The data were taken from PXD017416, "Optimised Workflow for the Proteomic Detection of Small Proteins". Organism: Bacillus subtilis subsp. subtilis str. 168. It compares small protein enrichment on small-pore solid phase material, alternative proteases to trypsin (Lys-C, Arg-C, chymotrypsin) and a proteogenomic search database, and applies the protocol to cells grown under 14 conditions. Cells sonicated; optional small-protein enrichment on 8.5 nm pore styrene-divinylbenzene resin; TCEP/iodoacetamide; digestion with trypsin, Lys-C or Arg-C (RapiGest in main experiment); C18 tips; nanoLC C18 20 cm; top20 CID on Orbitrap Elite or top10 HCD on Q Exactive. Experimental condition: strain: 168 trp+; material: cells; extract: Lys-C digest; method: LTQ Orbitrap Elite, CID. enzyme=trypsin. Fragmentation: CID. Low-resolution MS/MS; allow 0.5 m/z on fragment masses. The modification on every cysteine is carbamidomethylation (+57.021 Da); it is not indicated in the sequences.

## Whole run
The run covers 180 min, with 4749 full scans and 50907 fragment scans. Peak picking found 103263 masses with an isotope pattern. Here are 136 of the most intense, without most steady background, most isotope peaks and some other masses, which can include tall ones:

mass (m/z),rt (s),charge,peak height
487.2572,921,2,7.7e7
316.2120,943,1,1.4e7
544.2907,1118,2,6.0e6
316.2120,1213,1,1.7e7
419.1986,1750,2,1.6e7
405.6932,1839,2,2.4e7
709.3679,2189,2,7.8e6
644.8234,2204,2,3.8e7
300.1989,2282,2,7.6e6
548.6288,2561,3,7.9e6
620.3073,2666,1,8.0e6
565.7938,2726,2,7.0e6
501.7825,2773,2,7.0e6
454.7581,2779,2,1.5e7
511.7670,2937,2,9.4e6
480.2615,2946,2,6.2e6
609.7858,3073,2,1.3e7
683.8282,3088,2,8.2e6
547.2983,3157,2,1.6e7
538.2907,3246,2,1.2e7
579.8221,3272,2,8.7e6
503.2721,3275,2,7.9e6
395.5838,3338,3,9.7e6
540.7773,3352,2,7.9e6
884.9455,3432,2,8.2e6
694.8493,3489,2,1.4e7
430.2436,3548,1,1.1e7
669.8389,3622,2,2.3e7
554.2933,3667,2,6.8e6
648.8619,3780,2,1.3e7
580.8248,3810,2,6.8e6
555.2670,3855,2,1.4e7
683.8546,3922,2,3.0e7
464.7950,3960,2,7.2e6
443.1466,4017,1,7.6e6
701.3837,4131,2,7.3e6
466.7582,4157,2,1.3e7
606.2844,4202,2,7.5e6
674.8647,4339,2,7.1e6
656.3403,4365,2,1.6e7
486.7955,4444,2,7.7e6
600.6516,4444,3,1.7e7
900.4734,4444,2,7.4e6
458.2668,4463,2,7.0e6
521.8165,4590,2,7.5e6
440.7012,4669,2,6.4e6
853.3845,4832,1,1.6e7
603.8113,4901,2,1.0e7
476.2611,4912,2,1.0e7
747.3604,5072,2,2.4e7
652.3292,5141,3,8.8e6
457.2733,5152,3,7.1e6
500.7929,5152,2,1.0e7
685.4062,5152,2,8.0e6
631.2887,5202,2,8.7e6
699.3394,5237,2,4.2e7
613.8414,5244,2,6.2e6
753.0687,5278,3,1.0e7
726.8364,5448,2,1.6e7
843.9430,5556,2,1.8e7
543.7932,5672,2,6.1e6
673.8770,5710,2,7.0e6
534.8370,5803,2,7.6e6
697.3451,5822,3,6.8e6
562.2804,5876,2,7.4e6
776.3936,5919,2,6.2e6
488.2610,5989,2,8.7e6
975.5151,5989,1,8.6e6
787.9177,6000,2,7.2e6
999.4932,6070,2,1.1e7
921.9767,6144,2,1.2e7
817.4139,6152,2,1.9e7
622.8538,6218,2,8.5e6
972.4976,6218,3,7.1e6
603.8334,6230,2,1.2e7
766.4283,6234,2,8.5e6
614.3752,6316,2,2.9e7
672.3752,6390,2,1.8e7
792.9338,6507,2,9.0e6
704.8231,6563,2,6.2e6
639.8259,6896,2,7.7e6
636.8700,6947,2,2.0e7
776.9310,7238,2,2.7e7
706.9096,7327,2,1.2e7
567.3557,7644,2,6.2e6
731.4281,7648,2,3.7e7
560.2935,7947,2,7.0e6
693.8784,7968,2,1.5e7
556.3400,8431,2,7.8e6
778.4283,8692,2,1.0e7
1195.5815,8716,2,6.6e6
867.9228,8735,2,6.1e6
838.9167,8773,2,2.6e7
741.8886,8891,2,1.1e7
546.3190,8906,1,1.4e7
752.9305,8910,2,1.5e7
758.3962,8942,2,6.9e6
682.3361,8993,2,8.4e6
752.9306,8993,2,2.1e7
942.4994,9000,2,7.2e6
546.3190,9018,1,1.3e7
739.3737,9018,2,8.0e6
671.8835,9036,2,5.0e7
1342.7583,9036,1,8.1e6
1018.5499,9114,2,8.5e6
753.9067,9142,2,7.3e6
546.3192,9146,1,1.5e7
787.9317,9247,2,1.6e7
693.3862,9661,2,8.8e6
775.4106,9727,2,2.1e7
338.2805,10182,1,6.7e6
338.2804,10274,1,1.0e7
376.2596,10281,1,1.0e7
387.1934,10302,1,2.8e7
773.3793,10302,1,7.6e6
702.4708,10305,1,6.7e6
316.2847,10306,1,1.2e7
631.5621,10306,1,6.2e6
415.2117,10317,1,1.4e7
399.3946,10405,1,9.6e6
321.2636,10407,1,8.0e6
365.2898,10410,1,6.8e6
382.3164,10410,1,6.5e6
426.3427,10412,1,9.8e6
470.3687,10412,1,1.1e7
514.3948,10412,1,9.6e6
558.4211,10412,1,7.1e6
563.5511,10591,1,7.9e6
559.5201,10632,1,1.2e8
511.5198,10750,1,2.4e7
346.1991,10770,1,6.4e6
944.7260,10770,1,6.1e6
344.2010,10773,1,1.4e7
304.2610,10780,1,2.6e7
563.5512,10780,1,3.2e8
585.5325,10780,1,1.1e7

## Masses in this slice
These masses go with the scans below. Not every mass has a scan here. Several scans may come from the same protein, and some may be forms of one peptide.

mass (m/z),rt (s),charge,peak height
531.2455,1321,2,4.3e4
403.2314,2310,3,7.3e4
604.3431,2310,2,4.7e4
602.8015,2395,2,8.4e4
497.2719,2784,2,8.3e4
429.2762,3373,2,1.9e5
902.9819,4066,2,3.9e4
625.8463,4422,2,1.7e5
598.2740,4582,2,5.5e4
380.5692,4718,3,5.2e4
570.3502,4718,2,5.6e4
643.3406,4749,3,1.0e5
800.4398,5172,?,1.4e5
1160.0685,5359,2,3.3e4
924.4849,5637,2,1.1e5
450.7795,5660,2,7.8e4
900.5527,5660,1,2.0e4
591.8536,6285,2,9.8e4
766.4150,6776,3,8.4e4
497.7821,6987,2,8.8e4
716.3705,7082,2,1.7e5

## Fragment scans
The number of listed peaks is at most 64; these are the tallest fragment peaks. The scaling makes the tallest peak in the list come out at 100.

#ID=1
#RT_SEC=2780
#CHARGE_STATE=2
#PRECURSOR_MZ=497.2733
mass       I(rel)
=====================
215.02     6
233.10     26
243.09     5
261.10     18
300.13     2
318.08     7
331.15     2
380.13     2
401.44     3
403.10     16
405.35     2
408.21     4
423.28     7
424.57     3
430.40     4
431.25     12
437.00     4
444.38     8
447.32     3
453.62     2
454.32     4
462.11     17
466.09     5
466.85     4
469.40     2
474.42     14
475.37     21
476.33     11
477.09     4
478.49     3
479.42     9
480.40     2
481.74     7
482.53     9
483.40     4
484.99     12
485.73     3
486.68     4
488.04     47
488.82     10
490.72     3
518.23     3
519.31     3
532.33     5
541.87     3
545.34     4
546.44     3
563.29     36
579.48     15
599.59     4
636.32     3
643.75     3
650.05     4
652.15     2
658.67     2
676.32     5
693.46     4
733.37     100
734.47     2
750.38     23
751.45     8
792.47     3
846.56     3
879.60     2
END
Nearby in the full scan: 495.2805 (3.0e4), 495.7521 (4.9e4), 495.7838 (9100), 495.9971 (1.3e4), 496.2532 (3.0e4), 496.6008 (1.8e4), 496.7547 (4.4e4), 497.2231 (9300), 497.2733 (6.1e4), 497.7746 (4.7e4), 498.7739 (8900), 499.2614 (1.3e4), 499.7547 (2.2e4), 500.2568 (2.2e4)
Marked peaks: 462.11 y5+ | 563.29 y6+ +T | 733.37 y8+ +GI | 261.10 b2+ +FI | 431.25 b4+ +GI | 532.33 b5+ +T | 243.09 b2-H2O+ | 233.10 a2+ | 488.04 prec-H2O++ | 734.47 y8+ isotope
Top candidate: FIGITGSNGK
ID confidence: near certain
Protein: UDP-N-acetylmuramoylalanine--D-glutamate ligase (murD, Q03522)

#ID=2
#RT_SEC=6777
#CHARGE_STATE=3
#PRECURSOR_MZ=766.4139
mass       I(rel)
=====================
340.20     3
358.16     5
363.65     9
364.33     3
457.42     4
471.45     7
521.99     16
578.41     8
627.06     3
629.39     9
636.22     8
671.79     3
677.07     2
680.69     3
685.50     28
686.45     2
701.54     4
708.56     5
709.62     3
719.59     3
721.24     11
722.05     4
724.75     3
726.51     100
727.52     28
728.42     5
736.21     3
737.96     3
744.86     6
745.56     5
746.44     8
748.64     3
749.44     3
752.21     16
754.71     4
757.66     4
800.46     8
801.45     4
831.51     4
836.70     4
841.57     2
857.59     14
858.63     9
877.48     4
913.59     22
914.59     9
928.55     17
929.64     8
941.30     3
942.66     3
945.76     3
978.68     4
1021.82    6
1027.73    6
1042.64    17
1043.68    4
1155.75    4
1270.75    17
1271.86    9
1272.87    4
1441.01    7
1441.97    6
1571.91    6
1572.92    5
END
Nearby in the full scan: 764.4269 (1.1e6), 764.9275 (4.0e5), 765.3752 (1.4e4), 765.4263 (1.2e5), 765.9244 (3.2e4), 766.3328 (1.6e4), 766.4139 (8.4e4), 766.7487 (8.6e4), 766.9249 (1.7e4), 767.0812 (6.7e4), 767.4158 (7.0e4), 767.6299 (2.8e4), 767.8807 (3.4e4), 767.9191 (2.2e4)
Marked peaks: 471.45 y4+ | 629.39 y6+ +GT | 726.51 y7+ +P | 363.65 y7++ | 857.59 y8+ +M | 928.55 y9+ +A | 1027.73 y10+ +V | 1021.82 y19++ | 701.54 b6+ | 800.46 b7+ +V | 913.59 b8+ +L | 457.42 b8++ | 1042.64 b9+ +E | 521.99 b9++ | 1155.75 b10+ +L | 578.41 b10++ | 1270.75 b11+ +D | 685.50 b12++ +V | 721.24 b13++ +A | 1571.91 b14+ +M | 708.56 y7-H2O+ | 727.52 y7+ isotope | 801.45 b7+ isotope | 858.63 y8+ isotope | 914.59 b8+ isotope | 929.64 y9+ isotope | 1043.68 b9+ isotope | 1271.86 b11+ isotope | 1572.92 b14+ isotope
Top candidate: (+43.01)-VISSDRVLELDVAMPGTPRAK
ID confidence: very likely
Protein: Organic hydroperoxide resistance protein OhrA (ohrA, O34762)

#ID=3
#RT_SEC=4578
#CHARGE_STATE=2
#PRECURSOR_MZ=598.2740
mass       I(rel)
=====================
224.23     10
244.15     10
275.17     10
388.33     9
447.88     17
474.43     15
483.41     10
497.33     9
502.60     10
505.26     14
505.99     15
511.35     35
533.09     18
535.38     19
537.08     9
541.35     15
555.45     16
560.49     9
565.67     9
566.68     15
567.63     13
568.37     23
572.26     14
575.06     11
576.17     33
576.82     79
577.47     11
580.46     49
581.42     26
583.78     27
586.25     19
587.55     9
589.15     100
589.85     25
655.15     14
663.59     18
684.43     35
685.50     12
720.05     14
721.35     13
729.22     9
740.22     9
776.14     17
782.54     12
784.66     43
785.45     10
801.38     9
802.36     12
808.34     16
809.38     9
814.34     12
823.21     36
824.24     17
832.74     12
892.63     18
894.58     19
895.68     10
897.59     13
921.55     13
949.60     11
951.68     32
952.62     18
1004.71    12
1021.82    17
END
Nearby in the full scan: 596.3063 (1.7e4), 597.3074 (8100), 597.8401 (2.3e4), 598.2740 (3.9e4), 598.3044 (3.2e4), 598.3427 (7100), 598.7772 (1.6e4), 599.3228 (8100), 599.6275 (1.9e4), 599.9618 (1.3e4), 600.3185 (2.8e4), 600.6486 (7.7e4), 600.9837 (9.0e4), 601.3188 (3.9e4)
Marked peaks: 275.17 y2+ +QK | 388.33 y3+ +L | 535.38 y4+ +F | 663.59 y5+ +Q | 892.63 y7+ +ND | 511.35 y8++ +E | 533.09 b4+ | 808.34 b6+ +QF | 921.55 b7+ +L | 589.15 prec-H2O++ | 809.38 b6+ isotope
Top candidate: (+43.01)-MENDQFLQK
ID confidence: very likely
Protein: UDP-N-acetylmuramoylalanine--D-glutamate ligase (murD, Q03522)

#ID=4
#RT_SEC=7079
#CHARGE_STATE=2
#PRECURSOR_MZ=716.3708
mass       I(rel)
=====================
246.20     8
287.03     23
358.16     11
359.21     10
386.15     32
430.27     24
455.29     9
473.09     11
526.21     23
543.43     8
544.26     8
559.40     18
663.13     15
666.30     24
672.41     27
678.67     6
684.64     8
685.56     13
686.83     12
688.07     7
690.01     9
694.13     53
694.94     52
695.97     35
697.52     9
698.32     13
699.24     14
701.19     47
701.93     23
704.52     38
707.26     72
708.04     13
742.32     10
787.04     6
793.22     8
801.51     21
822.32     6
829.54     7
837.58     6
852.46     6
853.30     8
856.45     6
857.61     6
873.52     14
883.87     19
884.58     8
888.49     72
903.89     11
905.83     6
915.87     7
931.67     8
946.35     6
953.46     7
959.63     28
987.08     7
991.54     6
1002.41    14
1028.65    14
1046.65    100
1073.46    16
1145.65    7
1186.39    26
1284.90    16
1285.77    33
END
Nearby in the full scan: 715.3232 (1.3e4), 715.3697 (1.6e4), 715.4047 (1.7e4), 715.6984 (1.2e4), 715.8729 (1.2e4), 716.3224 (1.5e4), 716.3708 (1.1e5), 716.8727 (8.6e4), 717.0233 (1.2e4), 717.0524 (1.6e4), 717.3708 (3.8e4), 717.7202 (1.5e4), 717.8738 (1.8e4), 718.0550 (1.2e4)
Marked peaks: 246.20 y2+ +VK | 430.27 y4+ +AL | 559.40 y5+ +E | 672.41 y6+ +L | 801.51 y7+ +E | 888.49 y8+ +S | 959.63 y9+ +A | 1046.65 y10+ +S | 1145.65 y11+ +V | 666.30 y13++ +EG | 287.03 b3+ +(+43.01)-GEG | 386.15 b4+ +V | 473.09 b5+ +S | 873.52 b9+ | 1002.41 b10+ +E | 1073.46 b11+ +A | 1186.39 b12+ +L | 1285.77 b13+ +V | 455.29 b5-H2O+ | 526.21 b6-H2O+ | 742.32 b8-H2O+ | 358.16 a4+ | 707.26 prec-H2O++
Top candidate: (+43.01)-GEGVSASELEALVK
ID confidence: very likely
Protein: Organic hydroperoxide resistance protein OhrA (ohrA, O34762)

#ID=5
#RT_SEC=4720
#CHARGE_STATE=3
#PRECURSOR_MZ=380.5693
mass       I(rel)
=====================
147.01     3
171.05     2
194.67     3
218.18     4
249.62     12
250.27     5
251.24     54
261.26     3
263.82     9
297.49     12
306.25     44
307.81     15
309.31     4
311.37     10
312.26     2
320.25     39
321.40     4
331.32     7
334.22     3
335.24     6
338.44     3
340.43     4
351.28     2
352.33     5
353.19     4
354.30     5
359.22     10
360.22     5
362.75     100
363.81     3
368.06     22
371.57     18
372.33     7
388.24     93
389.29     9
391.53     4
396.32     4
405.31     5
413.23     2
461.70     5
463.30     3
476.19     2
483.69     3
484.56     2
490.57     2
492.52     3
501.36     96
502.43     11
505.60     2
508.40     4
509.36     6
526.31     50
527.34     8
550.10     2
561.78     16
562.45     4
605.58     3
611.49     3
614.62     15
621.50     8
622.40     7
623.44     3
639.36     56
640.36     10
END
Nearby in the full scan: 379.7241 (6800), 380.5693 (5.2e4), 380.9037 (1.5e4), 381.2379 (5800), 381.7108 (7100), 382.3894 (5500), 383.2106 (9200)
Marked peaks: 218.18 y2+ +AK | 331.32 y3+ +L | 388.24 y4+ +G | 501.36 y5+ +L | 251.24 y5++ | 307.81 y6++ +I | 413.23 b3+ +QHF | 526.31 b4+ +L | 263.82 b4++ | 639.36 b5+ +I | 320.25 b5++ | 311.37 b5-H2O++ | 389.29 y4+ isotope | 502.43 y5+ isotope | 527.34 b4+ isotope | 640.36 b5+ isotope
Top candidate: QHFLILGLAK
ID confidence: near certain
Protein: UDP-N-acetylmuramoylalanine--D-glutamate ligase (murD, Q03522)

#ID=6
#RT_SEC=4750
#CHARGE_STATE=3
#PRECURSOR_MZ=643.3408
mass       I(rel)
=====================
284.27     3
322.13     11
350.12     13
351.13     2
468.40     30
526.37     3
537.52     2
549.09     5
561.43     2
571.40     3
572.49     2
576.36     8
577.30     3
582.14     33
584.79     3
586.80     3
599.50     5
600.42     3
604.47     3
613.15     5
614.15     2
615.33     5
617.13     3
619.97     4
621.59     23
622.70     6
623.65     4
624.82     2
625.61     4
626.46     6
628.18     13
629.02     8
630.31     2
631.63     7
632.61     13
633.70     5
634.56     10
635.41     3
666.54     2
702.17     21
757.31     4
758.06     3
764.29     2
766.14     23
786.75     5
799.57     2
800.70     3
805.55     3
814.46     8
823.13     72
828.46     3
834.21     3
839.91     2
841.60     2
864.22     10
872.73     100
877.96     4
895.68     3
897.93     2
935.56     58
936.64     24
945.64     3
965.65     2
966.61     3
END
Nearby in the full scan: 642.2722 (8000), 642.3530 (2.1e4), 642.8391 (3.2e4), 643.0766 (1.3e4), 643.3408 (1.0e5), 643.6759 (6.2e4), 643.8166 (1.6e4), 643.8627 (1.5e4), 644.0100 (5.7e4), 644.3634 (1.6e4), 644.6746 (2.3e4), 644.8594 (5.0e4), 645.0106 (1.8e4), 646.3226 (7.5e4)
Marked peaks: 702.17 y13++ | 468.40 y13+++ | 766.14 y14++ +Q | 823.13 y15++ +N | 872.73 y16++ +V | 582.14 y16+++ | 284.27 b3+ +AIV | 526.37 b5+ +NQ
Top candidate: AIVNQDDETVVRLAEAGK
ID confidence: very likely
Protein: UDP-N-acetylmuramoylalanine--D-glutamate ligase (murD, Q03522)

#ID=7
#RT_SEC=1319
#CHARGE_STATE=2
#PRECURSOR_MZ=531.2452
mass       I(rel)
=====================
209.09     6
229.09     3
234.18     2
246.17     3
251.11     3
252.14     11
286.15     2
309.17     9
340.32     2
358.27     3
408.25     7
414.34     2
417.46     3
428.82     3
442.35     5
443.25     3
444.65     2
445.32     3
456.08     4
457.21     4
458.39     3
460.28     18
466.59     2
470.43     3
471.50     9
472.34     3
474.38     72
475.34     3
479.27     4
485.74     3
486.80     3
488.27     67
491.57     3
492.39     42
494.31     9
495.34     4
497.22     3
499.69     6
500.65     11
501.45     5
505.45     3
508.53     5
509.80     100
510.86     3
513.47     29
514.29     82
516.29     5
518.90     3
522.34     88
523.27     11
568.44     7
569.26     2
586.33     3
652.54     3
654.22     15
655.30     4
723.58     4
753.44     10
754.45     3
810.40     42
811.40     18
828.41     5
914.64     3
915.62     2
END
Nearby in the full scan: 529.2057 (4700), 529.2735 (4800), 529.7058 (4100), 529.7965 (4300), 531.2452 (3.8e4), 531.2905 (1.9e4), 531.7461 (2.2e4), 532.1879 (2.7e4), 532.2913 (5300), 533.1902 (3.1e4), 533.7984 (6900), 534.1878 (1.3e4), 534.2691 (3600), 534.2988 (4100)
Marked peaks: 494.31 y4+ | 654.22 y5+ +C | 753.44 y6+ +V | 810.40 y7+ +G | 474.38 y8++ +H | 252.14 b2+ +(+43.01)-AH | 309.17 b3+ +G | 408.25 b4+ +V | 828.41 b7+ +CPY | 522.34 prec-H2O++ | 495.34 y4+ isotope | 655.30 y5+ isotope | 754.45 y6+ isotope | 811.40 y7+ isotope
Top candidate: (+43.01)-AHGVCPYSK
ID confidence: very likely
Protein: Organic hydroperoxide resistance protein OhrA (ohrA, O34762)

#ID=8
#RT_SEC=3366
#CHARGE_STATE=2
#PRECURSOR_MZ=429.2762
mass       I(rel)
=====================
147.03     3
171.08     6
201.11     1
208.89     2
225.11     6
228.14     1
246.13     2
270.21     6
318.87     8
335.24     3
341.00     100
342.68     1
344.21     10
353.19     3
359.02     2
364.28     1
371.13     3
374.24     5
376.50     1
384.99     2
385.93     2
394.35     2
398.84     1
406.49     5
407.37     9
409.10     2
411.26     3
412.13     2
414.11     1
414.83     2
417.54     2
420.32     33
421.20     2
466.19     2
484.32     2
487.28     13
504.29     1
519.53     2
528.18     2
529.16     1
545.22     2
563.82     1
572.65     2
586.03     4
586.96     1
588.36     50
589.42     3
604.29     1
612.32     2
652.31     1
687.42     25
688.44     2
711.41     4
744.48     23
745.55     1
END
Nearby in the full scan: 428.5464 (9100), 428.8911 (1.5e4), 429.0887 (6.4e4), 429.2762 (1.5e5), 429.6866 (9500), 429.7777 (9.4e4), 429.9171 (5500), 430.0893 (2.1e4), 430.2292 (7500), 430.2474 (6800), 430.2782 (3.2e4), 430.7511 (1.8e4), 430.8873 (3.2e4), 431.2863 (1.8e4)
Marked peaks: 147.03 y1+ +K | 374.24 y3+ +QV | 487.28 y4+ +L | 588.36 y5+ +T | 687.42 y6+ +V | 344.21 y6++ | 744.48 y7+ +G | 171.08 b2+ +LG | 270.21 b3+ +V | 371.13 b4+ +T | 612.32 b6+ +LQ | 711.41 b7+ +V | 353.19 b4-H2O+ | 420.32 prec-H2O++ | 589.42 y5+ isotope | 688.44 y6+ isotope | 745.55 y7+ isotope
Top candidate: LGVTLQVK
ID confidence: near certain
Protein: Organic hydroperoxide resistance protein OhrA (ohrA, O34762)

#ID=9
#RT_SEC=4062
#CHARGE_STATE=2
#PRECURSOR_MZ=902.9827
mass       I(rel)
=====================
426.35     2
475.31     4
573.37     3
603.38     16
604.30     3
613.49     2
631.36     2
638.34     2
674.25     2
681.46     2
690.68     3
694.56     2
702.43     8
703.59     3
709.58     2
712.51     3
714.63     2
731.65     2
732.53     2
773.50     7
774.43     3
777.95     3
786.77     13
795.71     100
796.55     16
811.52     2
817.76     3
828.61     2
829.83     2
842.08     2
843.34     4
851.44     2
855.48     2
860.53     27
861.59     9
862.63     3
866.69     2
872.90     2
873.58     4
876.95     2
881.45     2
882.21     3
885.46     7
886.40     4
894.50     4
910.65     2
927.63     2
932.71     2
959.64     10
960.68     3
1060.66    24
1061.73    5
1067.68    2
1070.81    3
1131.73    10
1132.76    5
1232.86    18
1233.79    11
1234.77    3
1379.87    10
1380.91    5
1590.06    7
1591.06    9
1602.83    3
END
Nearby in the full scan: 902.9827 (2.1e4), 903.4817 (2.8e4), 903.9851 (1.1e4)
Marked peaks: 603.38 y6+ | 702.43 y7+ +V | 773.50 y8+ +A | 860.53 y9+ +S | 959.64 y10+ +V | 1060.66 y11+ +T | 1131.73 y12+ +A | 1232.86 y13+ +T | 1379.87 y14+ +F | 690.68 y14++ | 1590.06 y16+ +PL | 795.71 y16++ | 426.35 b4+ | 573.37 b5+ +F | 786.77 y16-H2O++ | 828.61 b8-H2O+ | 927.63 b9-H2O+ | 604.30 y6+ isotope | 703.59 y7+ isotope | 774.43 y8+ isotope | 861.59 y9+ isotope | 960.68 y10+ isotope | 1061.73 y11+ isotope | 1132.76 y12+ isotope | 1233.79 y13+ isotope | 1380.91 y14+ isotope | 1591.06 y16+ isotope
Top candidate: SQPLFTATVSAVGGREGK
ID confidence: near certain
Protein: Organic hydroperoxide resistance protein OhrA (ohrA, O34762)

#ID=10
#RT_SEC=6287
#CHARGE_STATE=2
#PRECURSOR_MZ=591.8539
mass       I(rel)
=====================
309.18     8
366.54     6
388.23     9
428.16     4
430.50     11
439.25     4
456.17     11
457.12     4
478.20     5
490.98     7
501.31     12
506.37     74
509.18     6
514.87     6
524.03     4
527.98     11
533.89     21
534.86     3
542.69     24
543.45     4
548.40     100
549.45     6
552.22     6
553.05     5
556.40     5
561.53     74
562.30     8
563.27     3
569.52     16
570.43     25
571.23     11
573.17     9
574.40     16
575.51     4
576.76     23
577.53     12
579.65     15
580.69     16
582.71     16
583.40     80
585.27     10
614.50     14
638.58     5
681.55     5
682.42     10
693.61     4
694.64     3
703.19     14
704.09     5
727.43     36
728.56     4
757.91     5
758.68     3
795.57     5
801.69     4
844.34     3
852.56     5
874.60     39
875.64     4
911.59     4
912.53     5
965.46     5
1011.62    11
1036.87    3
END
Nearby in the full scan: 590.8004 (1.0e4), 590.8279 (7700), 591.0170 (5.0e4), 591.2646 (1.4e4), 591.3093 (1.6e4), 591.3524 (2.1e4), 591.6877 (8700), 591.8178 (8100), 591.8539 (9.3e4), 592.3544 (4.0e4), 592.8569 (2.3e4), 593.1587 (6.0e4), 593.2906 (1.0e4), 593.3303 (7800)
Relative to scan 5, the neutral mass is about 43.01 Da heavier. Recurring here: that scan's y4+ and y5+. Shifted by that mass: scan 5's b3+ to 456.17, b5+ to 682.42.
Marked peaks: 388.23 y4+ | 501.31 y5+ +L | 614.50 y6+ +I | 727.43 y7+ +L | 874.60 y8+ +F | 1011.62 y9+ +H | 506.37 y9++ | 309.18 b2+ +(+43.01)-QH | 456.17 b3+ +F | 682.42 b5+ +LI | 795.57 b6+ +L | 852.56 b7+ +G | 965.46 b8+ +L | 439.25 b3-NH3+ | 552.22 b4-NH3+ | 428.16 a3+ | 582.71 prec-H2O++ | 457.12 b3+ isotope | 728.56 y7+ isotope | 875.64 y8+ isotope
Top candidate: (+43.01)-QHFLILGLAK
ID confidence: very likely
Protein: UDP-N-acetylmuramoylalanine--D-glutamate ligase (murD, Q03522)

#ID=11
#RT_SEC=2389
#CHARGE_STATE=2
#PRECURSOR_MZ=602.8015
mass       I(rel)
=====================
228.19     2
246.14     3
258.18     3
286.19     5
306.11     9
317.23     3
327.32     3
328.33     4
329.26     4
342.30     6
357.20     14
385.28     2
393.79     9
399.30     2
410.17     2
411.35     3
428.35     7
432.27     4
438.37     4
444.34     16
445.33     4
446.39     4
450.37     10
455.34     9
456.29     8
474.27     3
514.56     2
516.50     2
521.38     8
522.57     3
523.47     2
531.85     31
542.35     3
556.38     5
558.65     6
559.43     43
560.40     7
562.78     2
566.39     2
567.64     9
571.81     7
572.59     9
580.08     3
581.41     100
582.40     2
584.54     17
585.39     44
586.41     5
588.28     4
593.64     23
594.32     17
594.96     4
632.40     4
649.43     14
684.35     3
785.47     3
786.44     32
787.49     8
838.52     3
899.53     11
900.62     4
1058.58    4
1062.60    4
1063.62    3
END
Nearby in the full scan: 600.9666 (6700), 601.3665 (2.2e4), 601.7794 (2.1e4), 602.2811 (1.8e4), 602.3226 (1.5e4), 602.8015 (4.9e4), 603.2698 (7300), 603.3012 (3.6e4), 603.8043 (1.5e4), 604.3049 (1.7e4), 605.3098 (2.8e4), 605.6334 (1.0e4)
Marked peaks: 521.38 y5+ | 649.43 y6+ +Q | 786.44 y7+ +H | 393.79 y7++ | 899.53 y8+ +L | 450.37 y8++ | 1062.60 y9+ +Y | 531.85 y9++ | 306.11 b2+ +(+43.01)-VY | 556.38 b4+ +LH | 684.35 b5+ +Q | 785.47 b6+ +T | 1058.58 b9+ +ASD | 632.40 y6-NH3+ | 838.52 b7-H2O+ | 593.64 prec-H2O++ | 522.57 y5+ isotope | 787.49 y7+ isotope | 900.62 y8+ isotope | 1063.62 y9+ isotope
Top candidate: (+43.01)-VYLHQTASDK
ID confidence: likely
Protein: UDP-N-acetylmuramoylalanine--D-glutamate ligase (murD, Q03522), if the peptide is right

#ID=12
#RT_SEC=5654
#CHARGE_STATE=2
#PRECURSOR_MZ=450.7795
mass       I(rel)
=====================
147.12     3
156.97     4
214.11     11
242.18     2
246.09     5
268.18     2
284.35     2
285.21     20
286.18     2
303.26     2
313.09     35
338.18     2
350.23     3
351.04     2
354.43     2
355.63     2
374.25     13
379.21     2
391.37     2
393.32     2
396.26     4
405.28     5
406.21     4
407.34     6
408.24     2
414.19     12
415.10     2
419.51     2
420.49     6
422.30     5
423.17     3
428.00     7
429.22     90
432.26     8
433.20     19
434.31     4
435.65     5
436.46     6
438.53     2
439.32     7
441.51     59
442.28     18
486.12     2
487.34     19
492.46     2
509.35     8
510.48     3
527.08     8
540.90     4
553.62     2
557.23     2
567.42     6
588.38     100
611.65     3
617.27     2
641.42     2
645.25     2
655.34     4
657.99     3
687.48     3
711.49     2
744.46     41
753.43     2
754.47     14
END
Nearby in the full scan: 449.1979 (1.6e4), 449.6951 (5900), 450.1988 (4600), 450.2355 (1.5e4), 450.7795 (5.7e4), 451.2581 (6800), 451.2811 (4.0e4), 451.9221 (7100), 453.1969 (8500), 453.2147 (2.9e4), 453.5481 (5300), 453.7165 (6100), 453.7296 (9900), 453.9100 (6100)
Against scan 8, this peptide measures about 43.01 Da heavier. Recurring here: that scan's y1+, y3+, y4+, y5+, y6+ and y7+. Moved by the same mass: that scan's b2+ to 214.11, b3+ to 313.09, b4+ to 414.19, b6+ to 655.34, b7+ to 754.47.
Marked peaks: 147.12 y1+ +K | 246.09 y2+ +V | 374.25 y3+ +Q | 487.34 y4+ +L | 588.38 y5+ +T | 687.48 y6+ +V | 744.46 y7+ +G | 214.11 b2+ +(+43.01)-LG | 313.09 b3+ +V | 414.19 b4+ +T | 655.34 b6+ +LQ | 754.47 b7+ +V | 396.26 b4-H2O+ | 509.35 b5-H2O+ | 285.21 a3+ | 441.51 prec-H2O++ | 415.10 b4+ isotope | 510.48 b5-H2O+ isotope
Top candidate: (+43.01)-LGVTLQVK
ID confidence: very likely
Protein: Organic hydroperoxide resistance protein OhrA (ohrA, O34762)

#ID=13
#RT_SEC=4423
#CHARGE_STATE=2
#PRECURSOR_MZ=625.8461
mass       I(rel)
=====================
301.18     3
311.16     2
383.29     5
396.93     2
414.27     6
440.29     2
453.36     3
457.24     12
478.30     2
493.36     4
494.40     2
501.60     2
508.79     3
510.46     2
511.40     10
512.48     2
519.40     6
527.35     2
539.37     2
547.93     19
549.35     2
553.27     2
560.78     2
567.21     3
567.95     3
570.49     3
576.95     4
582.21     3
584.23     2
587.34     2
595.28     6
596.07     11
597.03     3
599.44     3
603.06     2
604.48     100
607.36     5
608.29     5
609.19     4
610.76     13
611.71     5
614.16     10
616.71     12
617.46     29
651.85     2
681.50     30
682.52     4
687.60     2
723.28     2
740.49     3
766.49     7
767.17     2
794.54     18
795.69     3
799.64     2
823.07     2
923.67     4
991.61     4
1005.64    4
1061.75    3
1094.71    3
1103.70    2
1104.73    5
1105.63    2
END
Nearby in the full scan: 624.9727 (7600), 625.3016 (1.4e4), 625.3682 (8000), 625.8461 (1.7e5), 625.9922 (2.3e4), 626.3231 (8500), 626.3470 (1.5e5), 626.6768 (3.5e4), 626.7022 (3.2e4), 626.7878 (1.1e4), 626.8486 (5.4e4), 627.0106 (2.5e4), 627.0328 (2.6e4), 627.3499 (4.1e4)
Marked peaks: 383.29 y3+ +HVK | 511.40 y4+ +Q | 681.50 y6+ +GI | 794.54 y7+ +L | 923.67 y8+ +E | 519.40 y9++ +N | 1094.71 y10+ +G | 547.93 y10++ | 457.24 b4+ | 570.49 b5+ +L | 740.49 b7+ +GI | 1005.64 b9+ +QH | 1104.73 b10+ +V | 493.36 y4-H2O+ | 607.36 y5-NH3+ | 440.29 b4-NH3+ | 599.44 a6+ | 616.71 prec-H2O++ | 512.48 y4+ isotope | 682.52 y6+ isotope | 795.69 y7+ isotope | 1105.63 b10+ isotope
Top candidate: (+43.01)-LGNELGIQHVK
ID confidence: very likely
Protein: UDP-N-acetylmuramoylalanine--D-glutamate ligase (murD, Q03522)

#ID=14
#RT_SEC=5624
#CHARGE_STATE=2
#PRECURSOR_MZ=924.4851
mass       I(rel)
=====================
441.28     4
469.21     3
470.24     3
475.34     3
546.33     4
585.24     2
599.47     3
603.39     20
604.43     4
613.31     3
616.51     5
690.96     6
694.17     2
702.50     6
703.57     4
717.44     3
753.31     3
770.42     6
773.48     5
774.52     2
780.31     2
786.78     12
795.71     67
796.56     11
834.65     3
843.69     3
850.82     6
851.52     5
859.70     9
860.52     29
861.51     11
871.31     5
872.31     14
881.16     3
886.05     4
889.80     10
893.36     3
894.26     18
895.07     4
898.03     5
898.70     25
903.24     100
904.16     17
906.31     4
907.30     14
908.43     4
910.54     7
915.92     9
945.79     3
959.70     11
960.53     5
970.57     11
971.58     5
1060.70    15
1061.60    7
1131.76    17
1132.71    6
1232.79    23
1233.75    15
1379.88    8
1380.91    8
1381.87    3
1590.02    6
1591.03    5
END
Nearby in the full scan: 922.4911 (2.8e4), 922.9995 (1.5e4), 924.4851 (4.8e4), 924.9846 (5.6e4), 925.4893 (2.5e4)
Relative to scan 9, the neutral mass is about 43.00 Da heavier. Shared peaks include scan 9's y9+, y10+, y11+, y12+, y13+, y14+, y16+ and y16++. Moved by the same mass: scan 9's b5+ to 616.51.
Marked peaks: 546.33 y5+ | 603.39 y6+ +G | 702.50 y7+ +V | 773.48 y8+ +A | 860.52 y9+ +S | 959.70 y10+ +V | 1060.70 y11+ +T | 1131.76 y12+ +A | 1232.79 y13+ +T | 1379.88 y14+ +F | 1590.02 y16+ +PL | 795.71 y16++ | 859.70 y17++ +Q | 616.51 b5+ | 717.44 b6+ +T | 786.78 y16-H2O++ | 599.47 b5-NH3+ | 770.42 b7-H2O+ | 970.57 b9-H2O+ | 441.28 a4+ | 915.92 prec-H2O++ | 604.43 y6+ isotope | 703.57 y7+ isotope | 774.52 y8+ isotope | 861.51 y9+ isotope | 960.53 y10+ isotope | 1061.60 y11+ isotope | 1132.71 y12+ isotope | 1233.75 y13+ isotope | 1380.91 y14+ isotope | 1591.03 y16+ isotope
Top candidate: (+43.01)-SQPLFTATVSAVGGREGK
ID confidence: likely
Protein: Organic hydroperoxide resistance protein OhrA (ohrA, O34762), if the peptide is right

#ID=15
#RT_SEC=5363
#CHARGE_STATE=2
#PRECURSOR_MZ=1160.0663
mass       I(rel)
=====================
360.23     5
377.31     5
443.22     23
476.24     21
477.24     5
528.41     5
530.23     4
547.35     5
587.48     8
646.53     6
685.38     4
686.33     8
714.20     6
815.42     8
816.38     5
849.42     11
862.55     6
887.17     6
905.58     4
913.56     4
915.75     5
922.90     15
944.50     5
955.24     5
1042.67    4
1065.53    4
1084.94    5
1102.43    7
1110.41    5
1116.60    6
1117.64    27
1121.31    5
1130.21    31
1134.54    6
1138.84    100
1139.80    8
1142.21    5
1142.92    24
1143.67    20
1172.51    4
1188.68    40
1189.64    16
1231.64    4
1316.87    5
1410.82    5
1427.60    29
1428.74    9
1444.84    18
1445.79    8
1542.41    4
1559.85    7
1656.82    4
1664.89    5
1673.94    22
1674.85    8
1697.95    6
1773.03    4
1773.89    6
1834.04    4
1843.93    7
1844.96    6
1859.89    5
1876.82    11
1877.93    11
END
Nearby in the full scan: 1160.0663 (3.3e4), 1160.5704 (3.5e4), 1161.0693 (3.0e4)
Marked peaks: 443.22 y4+ | 686.33 y6+ +NE | 815.42 y7+ +E | 944.50 y8+ +E | 1188.68 y10+ +PF | 1316.87 y11+ +K | 1444.84 y12+ +Q | 1559.85 y13+ +D | 1673.94 y14+ +N | 1773.03 y15+ +V | 887.17 y15++ | 1843.93 y16+ +A | 922.90 y16++ | 377.31 b3+ +(+43.01)-GIY | 476.24 b4+ +V | 547.35 b5+ +A | 646.53 b6+ +V | 1876.82 b16+ | 1427.60 y12-NH3+ | 1656.82 y14-NH3+ | 1859.89 b16-NH3+ | 477.24 b4+ isotope | 816.38 y7+ isotope | 1189.64 y10+ isotope | 1428.74 y12-NH3+ isotope | 1445.79 y12+ isotope | 1674.85 y14+ isotope | 1844.96 y16+ isotope | 1877.93 b16+ isotope
Top candidate: (+43.01)-GIYVAVNDQKPFEENEPAQK
ID confidence: likely
Protein: UDP-N-acetylmuramoylalanine--D-glutamate ligase (murD, Q03522), if the peptide is right

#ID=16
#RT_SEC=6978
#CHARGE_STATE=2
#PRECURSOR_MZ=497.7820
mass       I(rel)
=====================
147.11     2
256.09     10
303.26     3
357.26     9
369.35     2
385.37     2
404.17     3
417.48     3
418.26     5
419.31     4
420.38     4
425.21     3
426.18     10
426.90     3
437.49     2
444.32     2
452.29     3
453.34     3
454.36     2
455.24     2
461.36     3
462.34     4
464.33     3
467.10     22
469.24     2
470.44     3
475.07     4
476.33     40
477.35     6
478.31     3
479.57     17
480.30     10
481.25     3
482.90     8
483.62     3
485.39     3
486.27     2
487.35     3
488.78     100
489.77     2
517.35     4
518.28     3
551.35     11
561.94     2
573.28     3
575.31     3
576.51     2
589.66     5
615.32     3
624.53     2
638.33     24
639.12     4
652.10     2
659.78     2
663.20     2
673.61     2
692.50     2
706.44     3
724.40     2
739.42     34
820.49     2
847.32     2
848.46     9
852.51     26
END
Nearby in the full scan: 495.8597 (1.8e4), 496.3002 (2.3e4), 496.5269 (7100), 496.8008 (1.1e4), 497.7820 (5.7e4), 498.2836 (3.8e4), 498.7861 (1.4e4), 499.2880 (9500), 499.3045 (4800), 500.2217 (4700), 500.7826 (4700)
Marked peaks: 147.11 y1+ +K | 303.26 y3+ +GV | 404.17 y4+ +T | 551.35 y5+ +F | 638.33 y6+ +S | 739.42 y7+ +T | 852.51 y8+ +L | 256.09 b2+ +(+43.01)-VL | 357.26 b3+ +T | 444.32 b4+ +S | 692.50 b6+ +FT | 848.46 b8+ +GV | 426.18 b4-H2O+ | 573.28 b5-H2O+ | 820.49 a8+ | 488.78 prec-H2O++
Top candidate: (+43.01)-VLTSFTGVK
ID confidence: very likely
Protein: UDP-N-acetylmuramoylalanine--D-glutamate ligase (murD, Q03522)

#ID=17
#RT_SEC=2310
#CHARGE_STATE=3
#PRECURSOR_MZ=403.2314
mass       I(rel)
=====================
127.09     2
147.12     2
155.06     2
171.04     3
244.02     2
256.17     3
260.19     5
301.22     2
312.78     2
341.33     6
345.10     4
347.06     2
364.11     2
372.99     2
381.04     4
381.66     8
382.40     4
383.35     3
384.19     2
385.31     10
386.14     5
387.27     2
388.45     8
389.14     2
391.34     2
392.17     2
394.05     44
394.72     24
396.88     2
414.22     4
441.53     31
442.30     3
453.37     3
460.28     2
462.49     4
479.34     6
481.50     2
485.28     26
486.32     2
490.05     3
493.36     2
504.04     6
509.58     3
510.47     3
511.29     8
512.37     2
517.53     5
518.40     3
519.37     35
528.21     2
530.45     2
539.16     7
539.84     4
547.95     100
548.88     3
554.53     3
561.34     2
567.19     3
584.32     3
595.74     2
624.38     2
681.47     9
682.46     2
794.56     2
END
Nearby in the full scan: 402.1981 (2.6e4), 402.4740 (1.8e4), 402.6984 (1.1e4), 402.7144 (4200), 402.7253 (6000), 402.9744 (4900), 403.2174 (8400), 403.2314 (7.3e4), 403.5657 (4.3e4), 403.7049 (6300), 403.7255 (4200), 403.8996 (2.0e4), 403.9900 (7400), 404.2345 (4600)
Against scan 13, this peptide measures about 43.01 Da lighter. Shared peaks include that scan's y4+, y6+, y7+, y9++ and y10++. Moved by the same mass: that scan's b4+ to 414.22.
Marked peaks: 511.29 y4+ | 624.38 y5+ +I | 312.78 y5++ | 681.47 y6+ +G | 794.56 y7+ +L | 462.49 y8++ +E | 519.37 y9++ +N | 547.95 y10++ +G | 171.04 b2+ +LG | 414.22 b4+ +NE | 584.32 b6+ +LG | 512.37 y4+ isotope | 682.46 y6+ isotope
Top candidate: LGNELGIQHVK
ID confidence: near certain
Protein: UDP-N-acetylmuramoylalanine--D-glutamate ligase (murD, Q03522)

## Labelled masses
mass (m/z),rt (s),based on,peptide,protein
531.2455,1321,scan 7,(+43.01)-AHGVCPYSK,ohrA
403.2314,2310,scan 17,LGNELGIQHVK,murD
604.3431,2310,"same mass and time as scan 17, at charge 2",LGNELGIQHVK,murD
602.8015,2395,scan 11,(+43.01)-VYLHQTASDK (uncertain),"murD, if the peptide is right"
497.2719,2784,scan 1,FIGITGSNGK,murD
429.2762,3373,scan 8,LGVTLQVK,ohrA
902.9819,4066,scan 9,SQPLFTATVSAVGGREGK,ohrA
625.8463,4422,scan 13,(+43.01)-LGNELGIQHVK,murD
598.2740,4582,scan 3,(+43.01)-MENDQFLQK,murD
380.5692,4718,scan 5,QHFLILGLAK,murD
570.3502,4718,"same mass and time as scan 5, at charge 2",QHFLILGLAK,murD
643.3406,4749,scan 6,AIVNQDDETVVRLAEAGK,murD
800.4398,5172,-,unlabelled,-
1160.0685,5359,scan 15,(+43.01)-GIYVAVNDQKPFEENEPAQK (uncertain),"murD, if the peptide is right"
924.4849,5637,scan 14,(+43.01)-SQPLFTATVSAVGGREGK (uncertain),"ohrA, if the peptide is right"
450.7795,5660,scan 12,(+43.01)-LGVTLQVK,ohrA
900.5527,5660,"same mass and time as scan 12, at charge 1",(+43.01)-LGVTLQVK,ohrA
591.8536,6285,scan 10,(+43.01)-QHFLILGLAK,murD
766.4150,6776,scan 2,(+43.01)-VISSDRVLELDVAMPGTPRAK,ohrA
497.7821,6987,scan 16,(+43.01)-VLTSFTGVK,murD
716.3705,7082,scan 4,(+43.01)-GEGVSASELEALVK,ohrA

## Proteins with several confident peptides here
- Scans 1, 3, 5, 6, 10, 13, 16 and 17: 6 peptides of UDP-N-acetylmuramoylalanine--D-glutamate ligase (murD, Q03522). These scans cover residues 1-19, 115-124, 221-238, 305-313 and 389-399 of its 451 residues. Scans 11 and 15 may belong here too.
- Scans 2, 4, 7, 8, 9 and 12: 5 peptides of Organic hydroperoxide resistance protein OhrA (ohrA, O34762). These scans cover residues 2-40, 96-117 and 119-127 of its 141 residues. Scan 14 may belong here too.